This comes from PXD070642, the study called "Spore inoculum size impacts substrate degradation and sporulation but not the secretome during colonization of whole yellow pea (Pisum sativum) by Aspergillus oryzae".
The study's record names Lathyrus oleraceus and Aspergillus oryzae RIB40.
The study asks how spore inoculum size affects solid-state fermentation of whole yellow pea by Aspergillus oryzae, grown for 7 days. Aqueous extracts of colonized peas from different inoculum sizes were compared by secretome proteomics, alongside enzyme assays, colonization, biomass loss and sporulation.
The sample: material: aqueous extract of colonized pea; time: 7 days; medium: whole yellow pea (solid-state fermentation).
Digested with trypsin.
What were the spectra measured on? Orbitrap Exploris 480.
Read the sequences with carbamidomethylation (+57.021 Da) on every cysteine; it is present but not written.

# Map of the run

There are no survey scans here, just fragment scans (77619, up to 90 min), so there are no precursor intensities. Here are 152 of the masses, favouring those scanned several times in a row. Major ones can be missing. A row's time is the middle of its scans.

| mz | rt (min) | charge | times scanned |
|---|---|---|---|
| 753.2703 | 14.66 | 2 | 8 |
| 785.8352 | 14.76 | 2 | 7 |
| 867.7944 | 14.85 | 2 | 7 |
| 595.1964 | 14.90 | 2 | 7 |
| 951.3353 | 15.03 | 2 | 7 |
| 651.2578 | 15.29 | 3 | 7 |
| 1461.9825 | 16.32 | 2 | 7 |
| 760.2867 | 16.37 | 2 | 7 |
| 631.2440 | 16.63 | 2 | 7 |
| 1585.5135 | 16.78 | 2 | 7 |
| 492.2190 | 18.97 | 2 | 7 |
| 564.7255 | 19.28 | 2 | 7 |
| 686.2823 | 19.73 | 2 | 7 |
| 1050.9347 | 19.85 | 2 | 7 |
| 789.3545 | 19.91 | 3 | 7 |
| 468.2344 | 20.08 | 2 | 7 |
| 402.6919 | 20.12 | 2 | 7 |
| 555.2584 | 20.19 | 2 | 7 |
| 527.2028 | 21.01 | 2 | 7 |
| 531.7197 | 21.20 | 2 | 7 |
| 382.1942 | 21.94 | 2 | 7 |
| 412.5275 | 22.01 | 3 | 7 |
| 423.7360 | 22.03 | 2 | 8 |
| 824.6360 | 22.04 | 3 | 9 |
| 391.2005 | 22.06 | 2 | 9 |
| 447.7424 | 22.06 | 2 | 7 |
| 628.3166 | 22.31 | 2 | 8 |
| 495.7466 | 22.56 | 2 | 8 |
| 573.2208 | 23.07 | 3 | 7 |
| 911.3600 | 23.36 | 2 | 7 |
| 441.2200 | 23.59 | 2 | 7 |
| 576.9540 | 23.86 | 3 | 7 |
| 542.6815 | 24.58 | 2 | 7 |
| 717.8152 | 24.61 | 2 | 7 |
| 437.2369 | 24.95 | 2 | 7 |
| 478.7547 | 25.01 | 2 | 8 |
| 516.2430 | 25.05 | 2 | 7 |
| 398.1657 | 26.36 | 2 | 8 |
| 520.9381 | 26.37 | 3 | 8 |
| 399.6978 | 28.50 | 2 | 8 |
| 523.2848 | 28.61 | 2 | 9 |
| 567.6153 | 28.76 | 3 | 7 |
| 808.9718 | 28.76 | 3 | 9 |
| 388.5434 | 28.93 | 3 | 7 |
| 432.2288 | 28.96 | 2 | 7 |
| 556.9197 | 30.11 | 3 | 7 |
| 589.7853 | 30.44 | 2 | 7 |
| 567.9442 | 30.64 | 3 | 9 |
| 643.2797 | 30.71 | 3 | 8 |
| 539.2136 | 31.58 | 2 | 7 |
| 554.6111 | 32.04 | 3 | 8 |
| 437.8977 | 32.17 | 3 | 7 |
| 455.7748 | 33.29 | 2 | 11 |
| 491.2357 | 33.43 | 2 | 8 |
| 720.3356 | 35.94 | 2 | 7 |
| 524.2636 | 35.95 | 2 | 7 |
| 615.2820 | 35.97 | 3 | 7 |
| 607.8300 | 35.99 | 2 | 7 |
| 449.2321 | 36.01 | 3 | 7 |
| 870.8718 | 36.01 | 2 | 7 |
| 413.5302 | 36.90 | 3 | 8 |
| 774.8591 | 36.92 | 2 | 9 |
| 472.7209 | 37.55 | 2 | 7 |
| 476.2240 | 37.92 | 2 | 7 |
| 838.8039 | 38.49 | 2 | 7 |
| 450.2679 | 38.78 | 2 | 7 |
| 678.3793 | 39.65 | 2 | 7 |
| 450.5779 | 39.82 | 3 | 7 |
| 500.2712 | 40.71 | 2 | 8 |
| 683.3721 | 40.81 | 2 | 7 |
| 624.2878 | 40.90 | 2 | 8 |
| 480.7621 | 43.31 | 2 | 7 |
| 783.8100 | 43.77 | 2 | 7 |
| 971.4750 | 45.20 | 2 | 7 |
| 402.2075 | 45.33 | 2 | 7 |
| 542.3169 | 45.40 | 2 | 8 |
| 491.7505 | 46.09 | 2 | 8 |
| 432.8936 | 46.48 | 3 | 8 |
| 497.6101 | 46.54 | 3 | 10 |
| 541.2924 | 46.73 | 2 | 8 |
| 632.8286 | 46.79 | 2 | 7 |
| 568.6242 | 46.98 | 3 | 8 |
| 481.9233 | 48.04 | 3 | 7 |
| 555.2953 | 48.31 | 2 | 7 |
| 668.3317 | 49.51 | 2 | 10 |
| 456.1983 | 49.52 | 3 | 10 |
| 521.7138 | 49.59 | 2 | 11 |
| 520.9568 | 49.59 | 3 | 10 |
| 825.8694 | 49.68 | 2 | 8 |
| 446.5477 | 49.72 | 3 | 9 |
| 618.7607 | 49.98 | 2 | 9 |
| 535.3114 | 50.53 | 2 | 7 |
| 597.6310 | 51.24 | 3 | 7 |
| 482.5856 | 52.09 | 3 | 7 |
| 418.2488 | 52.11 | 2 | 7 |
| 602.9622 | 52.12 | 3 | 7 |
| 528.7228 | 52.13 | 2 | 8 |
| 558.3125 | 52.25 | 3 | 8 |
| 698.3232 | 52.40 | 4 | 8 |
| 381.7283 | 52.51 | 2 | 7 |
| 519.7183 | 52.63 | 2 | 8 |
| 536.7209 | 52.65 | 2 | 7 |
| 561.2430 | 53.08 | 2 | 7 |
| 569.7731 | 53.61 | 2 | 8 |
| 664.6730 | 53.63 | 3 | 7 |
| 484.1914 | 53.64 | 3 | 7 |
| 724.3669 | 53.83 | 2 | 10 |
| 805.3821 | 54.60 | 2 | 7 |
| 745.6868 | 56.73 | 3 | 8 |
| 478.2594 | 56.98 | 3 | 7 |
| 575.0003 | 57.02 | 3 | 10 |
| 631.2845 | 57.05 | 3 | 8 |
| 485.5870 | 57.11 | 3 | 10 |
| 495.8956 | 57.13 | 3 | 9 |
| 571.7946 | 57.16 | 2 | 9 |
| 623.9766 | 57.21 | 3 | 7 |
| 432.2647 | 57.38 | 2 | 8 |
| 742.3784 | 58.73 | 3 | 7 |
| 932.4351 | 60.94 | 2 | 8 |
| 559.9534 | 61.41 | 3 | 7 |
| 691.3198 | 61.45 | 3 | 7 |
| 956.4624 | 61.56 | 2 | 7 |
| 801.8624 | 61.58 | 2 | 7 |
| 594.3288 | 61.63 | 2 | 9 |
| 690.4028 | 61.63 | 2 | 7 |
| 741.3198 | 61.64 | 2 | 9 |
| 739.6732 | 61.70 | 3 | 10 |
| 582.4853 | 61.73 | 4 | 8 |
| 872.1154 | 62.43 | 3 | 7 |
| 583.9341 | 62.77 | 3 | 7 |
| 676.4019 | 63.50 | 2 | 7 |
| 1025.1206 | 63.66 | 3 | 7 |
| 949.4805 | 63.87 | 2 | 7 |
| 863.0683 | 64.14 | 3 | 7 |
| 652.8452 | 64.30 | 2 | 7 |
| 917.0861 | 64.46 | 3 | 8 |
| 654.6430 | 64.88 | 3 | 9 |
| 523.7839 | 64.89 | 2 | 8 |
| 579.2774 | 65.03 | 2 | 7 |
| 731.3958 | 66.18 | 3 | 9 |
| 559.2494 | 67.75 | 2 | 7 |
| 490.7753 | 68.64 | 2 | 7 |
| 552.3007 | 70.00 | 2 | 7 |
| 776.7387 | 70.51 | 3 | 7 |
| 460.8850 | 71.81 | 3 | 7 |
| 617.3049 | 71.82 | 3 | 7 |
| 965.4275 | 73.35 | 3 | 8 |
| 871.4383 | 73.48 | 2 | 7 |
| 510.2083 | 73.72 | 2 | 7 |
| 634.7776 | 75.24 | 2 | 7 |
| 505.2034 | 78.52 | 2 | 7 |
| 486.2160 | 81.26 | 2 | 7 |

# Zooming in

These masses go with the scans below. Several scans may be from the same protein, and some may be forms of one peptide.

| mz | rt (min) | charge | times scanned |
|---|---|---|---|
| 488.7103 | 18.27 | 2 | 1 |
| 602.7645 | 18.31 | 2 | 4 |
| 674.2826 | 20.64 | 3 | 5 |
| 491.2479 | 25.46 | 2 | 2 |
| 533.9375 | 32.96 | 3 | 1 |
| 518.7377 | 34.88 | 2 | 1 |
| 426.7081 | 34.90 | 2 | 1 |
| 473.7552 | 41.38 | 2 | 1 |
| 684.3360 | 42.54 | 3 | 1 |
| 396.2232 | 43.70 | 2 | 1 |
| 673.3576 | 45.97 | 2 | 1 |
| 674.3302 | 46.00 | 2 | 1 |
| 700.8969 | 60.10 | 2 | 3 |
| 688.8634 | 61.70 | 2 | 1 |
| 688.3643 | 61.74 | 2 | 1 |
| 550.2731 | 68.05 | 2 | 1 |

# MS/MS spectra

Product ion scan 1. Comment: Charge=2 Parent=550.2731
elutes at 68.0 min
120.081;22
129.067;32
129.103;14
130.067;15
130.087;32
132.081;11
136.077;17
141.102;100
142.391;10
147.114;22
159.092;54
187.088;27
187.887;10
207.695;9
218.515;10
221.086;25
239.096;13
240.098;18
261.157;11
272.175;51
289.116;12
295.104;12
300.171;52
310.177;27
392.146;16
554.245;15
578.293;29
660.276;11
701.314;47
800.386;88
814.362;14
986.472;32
Candidate peptides:
1) IWVFDYEK (highly likely)
From: Transposase (KIW84_023044, A0A9D4YBZ5, Pisum sativum)
Fragment annotation:
147.114	y_1
554.245	y_4
701.314	y_5
800.386	y_6
986.472	y_7
300.171	b_2
129.103	y_1-H2O
130.087	y_1-NH3
272.175	a_2
120.081	immonium F
136.077	immonium Y
159.092	immonium W

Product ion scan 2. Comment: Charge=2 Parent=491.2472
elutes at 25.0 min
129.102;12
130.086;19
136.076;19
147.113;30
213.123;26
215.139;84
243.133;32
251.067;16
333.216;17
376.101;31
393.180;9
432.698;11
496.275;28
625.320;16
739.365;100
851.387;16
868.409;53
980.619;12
Candidate peptides:
1) LENEYSVK (almost certain)
From: DNA, SC005 (AO090005001229, Q2UQI8)
Fragment annotation:
147.113	y_1
333.216	y_3
496.275	y_4
625.320	y_5
739.365	y_6
868.409	y_7
243.133	b_2
129.102	y_1-H2O
130.086	y_1-NH3
851.387	y_7-NH3
215.139	a_2
136.076	immonium Y

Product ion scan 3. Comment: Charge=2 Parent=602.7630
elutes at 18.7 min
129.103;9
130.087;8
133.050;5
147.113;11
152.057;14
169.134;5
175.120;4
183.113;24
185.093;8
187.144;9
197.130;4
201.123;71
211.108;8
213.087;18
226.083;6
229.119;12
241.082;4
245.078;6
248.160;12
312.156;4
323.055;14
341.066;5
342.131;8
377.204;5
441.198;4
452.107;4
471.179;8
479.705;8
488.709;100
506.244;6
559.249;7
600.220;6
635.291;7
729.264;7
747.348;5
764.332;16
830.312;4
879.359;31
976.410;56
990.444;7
Candidate peptides:
1) EVPDEEEETK (almost certain)
From: DNA, SC102 (AO090102000620, Q2U9Y1)
Fragment annotation:
147.113	y_1
248.160	y_2
377.204	y_3
506.244	y_4
635.291	y_5
764.332	y_6
879.359	y_7
976.410	y_8
488.709	y_8++
229.119	b_2
441.198	b_4
129.103	y_1-H2O
130.087	y_1-NH3
479.705	y_8-H2O++
211.108	b_2-H2O
201.123	a_2
169.134	internal-VP-CO
185.093	internal-PD-CO
197.130	internal-VP
213.087	internal-PD
245.078	internal-DE
312.156	internal-VPD
342.131	internal-PDE
600.220	internal-PDEEE

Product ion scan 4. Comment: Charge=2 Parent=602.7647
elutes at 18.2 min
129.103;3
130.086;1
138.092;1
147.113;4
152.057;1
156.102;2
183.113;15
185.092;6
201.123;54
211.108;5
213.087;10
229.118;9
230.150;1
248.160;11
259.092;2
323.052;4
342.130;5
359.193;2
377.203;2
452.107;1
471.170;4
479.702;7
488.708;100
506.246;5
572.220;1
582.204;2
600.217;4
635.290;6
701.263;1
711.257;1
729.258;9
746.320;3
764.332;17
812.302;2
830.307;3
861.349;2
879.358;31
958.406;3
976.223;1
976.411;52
Same precursor as scan 3 and at about the same time. Shared peaks include that scan's y_2, y_3, y_4, y_5, y_6, y_7, y_8 and y_8++.
Candidate peptides:
1) EVPDEEEETK (almost certain)
From: DNA, SC102 (AO090102000620, Q2U9Y1)
Fragment annotation:
147.113	y_1
248.160	y_2
377.203	y_3
506.246	y_4
635.290	y_5
764.332	y_6
879.358	y_7
976.411	y_8
488.708	y_8++
229.118	b_2
129.103	y_1-H2O
130.086	y_1-NH3
230.150	y_2-H2O
359.193	y_3-H2O
746.320	y_6-H2O
861.349	y_7-H2O
958.406	y_8-H2O
479.702	y_8-H2O++
211.108	b_2-H2O
201.123	a_2
185.092	internal-PD-CO
213.087	internal-PD
259.092	internal-EE
342.130	internal-PDE
471.170	internal-PDEE
600.217	internal-PDEEE
729.258	internal-PDEEEE

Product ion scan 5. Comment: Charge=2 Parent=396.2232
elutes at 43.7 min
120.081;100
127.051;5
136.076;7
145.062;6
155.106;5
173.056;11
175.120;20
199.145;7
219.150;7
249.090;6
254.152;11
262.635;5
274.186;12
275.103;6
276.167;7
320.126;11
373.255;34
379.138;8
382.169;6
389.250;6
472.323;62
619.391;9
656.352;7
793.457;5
Candidate peptides:
1) DGFVVVR (almost certain)
From: DNA, SC012 (AO090012000227, Q2UDC5)
Fragment annotation:
175.120	y_1
274.186	y_2
373.255	y_3
472.323	y_4
619.391	y_5
173.056	b_2
320.126	b_3
145.062	a_2
199.145	internal-VV
120.081	immonium F

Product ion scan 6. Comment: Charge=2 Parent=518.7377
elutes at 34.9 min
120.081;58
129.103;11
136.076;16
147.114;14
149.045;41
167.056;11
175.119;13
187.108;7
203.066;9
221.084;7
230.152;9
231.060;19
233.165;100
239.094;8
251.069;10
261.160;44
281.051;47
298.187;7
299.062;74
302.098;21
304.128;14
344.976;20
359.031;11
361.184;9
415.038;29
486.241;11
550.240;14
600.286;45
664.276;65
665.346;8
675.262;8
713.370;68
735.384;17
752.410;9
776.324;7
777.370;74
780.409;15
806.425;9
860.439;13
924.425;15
Candidate peptides:
1) DDAAFGVGER (about even)
From: DNA, SC012 (AO090012000227, Q2UDC5), if the peptide is right
Fragment annotation:
175.119	y_1
361.184	y_3
735.384	y_7
806.425	y_8
231.060	b_2
302.098	b_3
203.066	a_2
120.081	immonium F

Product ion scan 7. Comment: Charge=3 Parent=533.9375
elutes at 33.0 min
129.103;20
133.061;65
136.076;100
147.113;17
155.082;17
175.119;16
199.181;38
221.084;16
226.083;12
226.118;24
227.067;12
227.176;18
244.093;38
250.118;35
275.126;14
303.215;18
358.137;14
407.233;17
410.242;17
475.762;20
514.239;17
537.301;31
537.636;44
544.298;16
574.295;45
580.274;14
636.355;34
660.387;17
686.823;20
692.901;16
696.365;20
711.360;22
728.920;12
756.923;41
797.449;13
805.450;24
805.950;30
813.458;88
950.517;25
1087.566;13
Candidate peptides:
1) LIVDCSTVHPNTSR via the M+1 peak (more likely than not)
From: DNA, SC026 (AO090026000487, Q2UET7), if the peptide is right
Fragment annotation:
175.119	y_1
574.295	y_5
711.360	y_6
686.823	y_12++
227.176	b_2
199.181	a_2

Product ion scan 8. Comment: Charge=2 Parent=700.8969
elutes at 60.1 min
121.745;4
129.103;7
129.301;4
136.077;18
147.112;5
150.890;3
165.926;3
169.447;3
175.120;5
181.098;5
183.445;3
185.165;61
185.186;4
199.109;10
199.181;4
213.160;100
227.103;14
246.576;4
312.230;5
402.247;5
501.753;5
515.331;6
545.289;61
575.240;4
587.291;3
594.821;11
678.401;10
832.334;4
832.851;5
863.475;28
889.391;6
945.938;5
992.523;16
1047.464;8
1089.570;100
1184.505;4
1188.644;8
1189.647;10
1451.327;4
Candidate peptides:
1) LVVPEGQYLLNR (almost certain)
From: DNA, SC003 (AO090003000524, Q2UL72)
Fragment annotation:
175.120	y_1
402.247	y_3
515.331	y_4
678.401	y_5
863.475	y_7
992.523	y_8
1089.570	y_9
545.289	y_9++
1188.644	y_10
594.821	y_10++
213.160	b_2
312.230	b_3
185.165	a_2
199.109	internal-PE-CO
227.103	internal-PE
136.077	immonium Y
1189.647	y_10 isotope

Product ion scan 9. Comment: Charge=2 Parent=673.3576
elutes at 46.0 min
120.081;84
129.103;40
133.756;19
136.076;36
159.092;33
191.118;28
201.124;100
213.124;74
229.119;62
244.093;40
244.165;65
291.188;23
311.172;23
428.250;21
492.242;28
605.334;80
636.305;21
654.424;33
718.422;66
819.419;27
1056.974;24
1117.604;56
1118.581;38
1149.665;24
Candidate peptides:
1) VEDGNLILTM(+15.99)PK (highly likely)
From: Crh-like protein (AO090120000279, Q2U6E0)
Fragment annotation:
244.165	y_2
492.242	y_4
605.334	y_5
718.422	y_6
1117.604	y_10
229.119	b_2
129.103	y_1-H2O
428.250	y_4-CH4SO
654.424	y_6-CH4SO
201.124	a_2

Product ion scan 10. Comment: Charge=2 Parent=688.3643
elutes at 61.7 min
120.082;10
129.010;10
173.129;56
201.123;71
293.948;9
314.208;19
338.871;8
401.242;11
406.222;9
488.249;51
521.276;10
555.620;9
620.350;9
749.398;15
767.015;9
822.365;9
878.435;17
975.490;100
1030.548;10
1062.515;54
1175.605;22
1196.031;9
Candidate peptides:
1) SILSPEEVAQFR (almost certain)
From: DNA, SC012 (AO090012000227, Q2UDC5)
Fragment annotation:
521.276	y_4
620.350	y_5
749.398	y_6
878.435	y_7
975.490	y_8
488.249	y_8++
1062.515	y_9
1175.605	y_10
201.123	b_2
314.208	b_3
401.242	b_4
173.129	a_2
120.082	immonium F

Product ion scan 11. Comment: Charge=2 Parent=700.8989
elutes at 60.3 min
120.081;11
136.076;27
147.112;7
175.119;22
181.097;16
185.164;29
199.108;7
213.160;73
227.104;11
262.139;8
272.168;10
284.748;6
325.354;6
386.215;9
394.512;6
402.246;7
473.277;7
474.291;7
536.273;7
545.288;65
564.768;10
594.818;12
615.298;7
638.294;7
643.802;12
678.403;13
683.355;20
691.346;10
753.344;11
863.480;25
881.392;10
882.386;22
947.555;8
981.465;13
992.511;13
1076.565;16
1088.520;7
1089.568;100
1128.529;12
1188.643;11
The same precursor as scan 8 and at about the same time. Recurring here: scan 8's y_3, y_5, y_7, y_8, y_9, y_9++, y_10 and y_10++.
Candidate peptides:
1) LVVPEGQYLLNR (almost certain)
From: DNA, SC003 (AO090003000524, Q2UL72)
Fragment annotation:
175.119	y_1
402.246	y_3
678.403	y_5
863.480	y_7
992.511	y_8
1089.568	y_9
545.288	y_9++
1188.643	y_10
594.818	y_10++
213.160	b_2
536.273	y_9-H2O++
185.164	a_2
199.108	internal-PE-CO
227.104	internal-PE
136.076	immonium Y

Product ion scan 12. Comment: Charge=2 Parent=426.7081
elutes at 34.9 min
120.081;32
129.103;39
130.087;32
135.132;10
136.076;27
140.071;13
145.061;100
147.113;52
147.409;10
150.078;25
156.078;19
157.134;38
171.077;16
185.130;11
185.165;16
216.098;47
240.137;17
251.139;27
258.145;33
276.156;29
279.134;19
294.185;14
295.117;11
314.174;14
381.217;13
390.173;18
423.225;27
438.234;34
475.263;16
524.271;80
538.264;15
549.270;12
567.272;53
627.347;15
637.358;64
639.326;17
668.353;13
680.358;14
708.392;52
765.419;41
Candidate peptides:
1) DGLEGSFK (almost certain)
From: Crh-like protein (AO090120000279, Q2U6E0)
Fragment annotation:
147.113	y_1
294.185	y_2
381.217	y_3
438.234	y_4
567.272	y_5
680.358	y_6
129.103	y_1-H2O
130.087	y_1-NH3
549.270	y_5-H2O
145.061	a_2
258.145	a_3
120.081	immonium F

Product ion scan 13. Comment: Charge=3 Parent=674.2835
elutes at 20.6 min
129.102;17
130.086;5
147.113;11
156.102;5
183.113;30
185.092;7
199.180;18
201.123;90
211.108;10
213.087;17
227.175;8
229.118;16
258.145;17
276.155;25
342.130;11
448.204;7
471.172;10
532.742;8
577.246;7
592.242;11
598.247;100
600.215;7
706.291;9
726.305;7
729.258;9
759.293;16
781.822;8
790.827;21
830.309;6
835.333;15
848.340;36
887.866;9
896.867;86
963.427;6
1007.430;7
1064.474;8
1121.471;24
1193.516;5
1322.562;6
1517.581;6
Compared with scan 4, this peptide measures about 816.31 Da heavier. The peaks in common include that scan's b_2 and y_1. Moved by the same mass, divided by the ion's charge: that scan's y_2 to 1064.474 (y_9 here), y_3 to 1193.516 (y_10 here), y_4 to 1322.562 (y_11 here), y_8++ to 896.867 (y_15++ here).
Candidate peptides:
1) EVPDEEEETKEEEGDEK (almost certain)
From: DNA, SC102 (AO090102000620, Q2U9Y1)
Fragment annotation:
147.113	y_1
276.155	y_2
448.204	y_4
577.246	y_5
706.291	y_6
835.333	y_7
963.427	y_8
1064.474	y_9
532.742	y_9++
1193.516	y_10
1322.562	y_11
726.305	y_12++
790.827	y_13++
848.340	y_14++
896.867	y_15++
598.247	y_15+++
229.118	b_2
129.102	y_1-H2O
130.086	y_1-NH3
258.145	y_2-H2O
781.822	y_13-H2O++
887.866	y_15-H2O++
211.108	b_2-H2O
201.123	a_2
185.092	internal-PD-CO
213.087	internal-PD
342.130	internal-PDE
471.172	internal-PDEE
600.215	internal-PDEEE
729.258	internal-PDEEEE

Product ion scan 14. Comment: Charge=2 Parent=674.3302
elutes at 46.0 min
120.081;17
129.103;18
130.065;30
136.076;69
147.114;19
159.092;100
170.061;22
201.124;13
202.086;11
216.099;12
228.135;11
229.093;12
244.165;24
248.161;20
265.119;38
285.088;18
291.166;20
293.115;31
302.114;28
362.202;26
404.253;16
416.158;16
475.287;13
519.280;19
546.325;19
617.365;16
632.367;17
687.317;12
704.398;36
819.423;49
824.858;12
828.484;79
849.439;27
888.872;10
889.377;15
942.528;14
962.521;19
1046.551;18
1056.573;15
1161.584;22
Candidate peptides:
1) WDNLDSAALNTK (almost certain)
From: Crh-like protein (AO090120000279, Q2U6E0)
Fragment annotation:
147.114	y_1
248.161	y_2
362.202	y_3
475.287	y_4
546.325	y_5
617.365	y_6
704.398	y_7
819.423	y_8
1046.551	y_10
1161.584	y_11
302.114	b_2
416.158	b_3
129.103	y_1-H2O
159.092	immonium W
Further peaks fit a co-eluting peptide: YENNPVIDIGSK/2 at m/z 674.84, with y_3 291.166, b_2 293.115, y_4 404.253, y_5 519.280, y_6 632.367, y_8 828.484, y_9 942.528, y_10 1056.573

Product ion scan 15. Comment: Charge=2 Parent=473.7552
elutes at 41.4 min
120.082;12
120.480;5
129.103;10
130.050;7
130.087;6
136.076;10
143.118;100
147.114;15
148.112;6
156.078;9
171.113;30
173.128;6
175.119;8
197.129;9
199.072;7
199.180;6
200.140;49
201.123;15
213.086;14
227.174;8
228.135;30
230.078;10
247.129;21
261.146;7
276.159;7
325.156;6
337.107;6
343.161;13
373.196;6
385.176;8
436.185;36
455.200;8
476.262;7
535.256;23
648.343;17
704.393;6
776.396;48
Candidate peptides:
1) GLGALVCEK (almost certain)
From: DNA, SC005 (AO090005001229, Q2UQI8)
Fragment annotation:
147.114	y_1
276.159	y_2
436.185	y_3
535.256	y_4
648.343	y_5
776.396	y_7
171.113	b_2
228.135	b_3
129.103	y_1-H2O
130.087	y_1-NH3
143.118	a_2
200.140	a_3

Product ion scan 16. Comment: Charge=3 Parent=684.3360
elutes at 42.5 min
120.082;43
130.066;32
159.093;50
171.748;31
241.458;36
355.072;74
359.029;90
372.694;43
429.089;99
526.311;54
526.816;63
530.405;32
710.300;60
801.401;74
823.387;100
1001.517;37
Candidate peptides:
1) WHRDDIPETVGPEEELK via the M+1 peak (highly likely)
From: DNA, SC012 (AO090012000227, Q2UDC5)
Fragment annotation:
372.694	y_6++
801.401	y_7
1001.517	y_9
710.300	b_5
823.387	b_6
159.093	immonium W

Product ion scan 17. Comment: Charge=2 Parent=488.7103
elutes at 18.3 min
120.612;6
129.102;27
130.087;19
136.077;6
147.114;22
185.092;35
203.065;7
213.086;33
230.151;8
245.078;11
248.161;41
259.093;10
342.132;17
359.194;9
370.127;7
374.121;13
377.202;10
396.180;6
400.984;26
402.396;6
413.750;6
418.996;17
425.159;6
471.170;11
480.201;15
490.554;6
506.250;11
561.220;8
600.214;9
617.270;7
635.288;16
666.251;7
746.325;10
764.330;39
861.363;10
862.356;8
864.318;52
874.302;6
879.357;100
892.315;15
Against scan 3, this peptide measures about 228.11 Da lighter. The peaks in common include that scan's y_1, y_2, y_3, y_4, y_5, y_6 and y_7. Moved by the same mass: scan 3's b_4 to 213.086 (b_2 here).
Candidate peptides:
1) PDEEEETK (almost certain)
From: DNA, SC102 (AO090102000620, Q2U9Y1)
Fragment annotation:
147.114	y_1
248.161	y_2
377.202	y_3
506.250	y_4
635.288	y_5
764.330	y_6
879.357	y_7
213.086	b_2
342.132	b_3
471.170	b_4
600.214	b_5
129.102	y_1-H2O
130.087	y_1-NH3
230.151	y_2-H2O
359.194	y_3-H2O
617.270	y_5-H2O
746.325	y_6-H2O
185.092	a_2
480.201	parent-NH3++
245.078	internal-DE
259.093	internal-EE
374.121	internal-DEE

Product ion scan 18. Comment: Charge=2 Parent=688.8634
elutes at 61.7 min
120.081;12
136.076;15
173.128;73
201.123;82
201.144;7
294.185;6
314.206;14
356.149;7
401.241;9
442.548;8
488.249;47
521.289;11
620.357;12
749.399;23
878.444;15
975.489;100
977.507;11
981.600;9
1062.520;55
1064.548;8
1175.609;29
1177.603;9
Candidate peptides:
1) SILSPEEVAQFR via the M+1 peak (almost certain)
From: DNA, SC012 (AO090012000227, Q2UDC5)
Fragment annotation:
521.289	y_4
620.357	y_5
749.399	y_6
878.444	y_7
975.489	y_8
488.249	y_8++
1062.520	y_9
1175.609	y_10
201.123	b_2
314.206	b_3
401.241	b_4
173.128	a_2
356.149	internal-PEE
120.081	immonium F

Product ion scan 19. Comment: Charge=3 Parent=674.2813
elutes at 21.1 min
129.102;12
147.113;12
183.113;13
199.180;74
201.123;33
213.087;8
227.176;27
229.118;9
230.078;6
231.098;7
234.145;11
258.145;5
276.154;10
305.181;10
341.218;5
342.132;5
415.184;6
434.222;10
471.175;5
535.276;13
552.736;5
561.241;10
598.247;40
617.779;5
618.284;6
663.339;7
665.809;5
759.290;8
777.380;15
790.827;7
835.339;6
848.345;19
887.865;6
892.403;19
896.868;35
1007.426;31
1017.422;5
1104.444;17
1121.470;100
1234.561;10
The same precursor as scan 13 and at about the same time. The peaks in common include scan 13's b_2, y_1, y_2, y_7, y_13++, y_14++, y_15++ and y_15+++.
Candidate peptides:
1) EVPDEEEETKEEEGDEK (highly likely)
From: DNA, SC102 (AO090102000620, Q2U9Y1)
Fragment annotation:
147.113	y_1
276.154	y_2
835.339	y_7
790.827	y_13++
848.345	y_14++
896.868	y_15++
598.247	y_15+++
229.118	b_2
129.102	y_1-H2O
258.145	y_2-H2O
887.865	y_15-H2O++
201.123	a_2
342.132	internal-PDE
471.175	internal-PDEE
Further peaks fit a co-eluting peptide: LLNDDNQTEASK/2 at m/z 674.32, with b_2 227.176, y_2 234.145, y_3 305.181, b_3 341.218, y_5 535.276, y_7 777.380, y_8 892.403, y_9 1007.426, y_10 1121.470, y_11 1234.561

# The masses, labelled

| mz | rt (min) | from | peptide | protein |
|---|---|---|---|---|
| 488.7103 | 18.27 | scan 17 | PDEEEETK | DNA, SC102 (Q2U9Y1) |
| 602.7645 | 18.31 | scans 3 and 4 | EVPDEEEETK | DNA, SC102 (Q2U9Y1) |
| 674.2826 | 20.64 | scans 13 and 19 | EVPDEEEETKEEEGDEK | DNA, SC102 (Q2U9Y1) |
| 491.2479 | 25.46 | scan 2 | LENEYSVK | DNA, SC005 (Q2UQI8) |
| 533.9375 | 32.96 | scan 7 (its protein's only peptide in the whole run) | LIVDCSTVHPNTSR via the M+1 peak (uncertain) | DNA, SC026 (Q2UET7), if the peptide is right (rests on one peptide) |
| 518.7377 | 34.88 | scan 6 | DDAAFGVGER (uncertain) | DNA, SC012 (Q2UDC5), if the peptide is right |
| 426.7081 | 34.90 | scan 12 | DGLEGSFK | Crh-like protein (Q2U6E0) |
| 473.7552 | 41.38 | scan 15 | GLGALVCEK | DNA, SC005 (Q2UQI8) |
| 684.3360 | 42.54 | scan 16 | WHRDDIPETVGPEEELK via the M+1 peak | DNA, SC012 (Q2UDC5) |
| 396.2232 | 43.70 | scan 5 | DGFVVVR | DNA, SC012 (Q2UDC5) |
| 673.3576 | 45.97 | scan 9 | VEDGNLILTM(+15.99)PK | Crh-like protein (Q2U6E0) |
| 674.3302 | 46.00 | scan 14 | WDNLDSAALNTK | Crh-like protein (Q2U6E0) |
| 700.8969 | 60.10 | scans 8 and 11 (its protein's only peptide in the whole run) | LVVPEGQYLLNR | DNA, SC003 (Q2UL72) (rests on one peptide) |
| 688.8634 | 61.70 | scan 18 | SILSPEEVAQFR via the M+1 peak | DNA, SC012 (Q2UDC5) |
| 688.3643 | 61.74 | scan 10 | SILSPEEVAQFR | DNA, SC012 (Q2UDC5) |
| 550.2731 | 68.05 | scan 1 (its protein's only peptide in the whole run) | IWVFDYEK | Transposase (A0A9D4YBZ5) (rests on one peptide) |

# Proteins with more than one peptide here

- Scans 2 and 15: 2 peptides of DNA, SC005 (AO090005001229, Q2UQI8). These scans cover residues 5-13 and 39-46 of its 246 residues.
- Scans 3, 4, 13, 17 and 19: 3 peptides of DNA, SC102 (AO090102000620, Q2U9Y1). These scans cover residues 215-231 of its 699 residues.
- Scans 5, 10, 16 and 18: 3 peptides of DNA, SC012 (AO090012000227, Q2UDC5). These scans cover residues 15-33 and 140-156 of its 314 residues. Scan 6 may belong here too.
- Scans 9, 12 and 14: 3 peptides of Crh-like protein (AO090120000279, Q2U6E0). These scans cover residues 78-89, 107-118 and 316-323 of its 438 residues.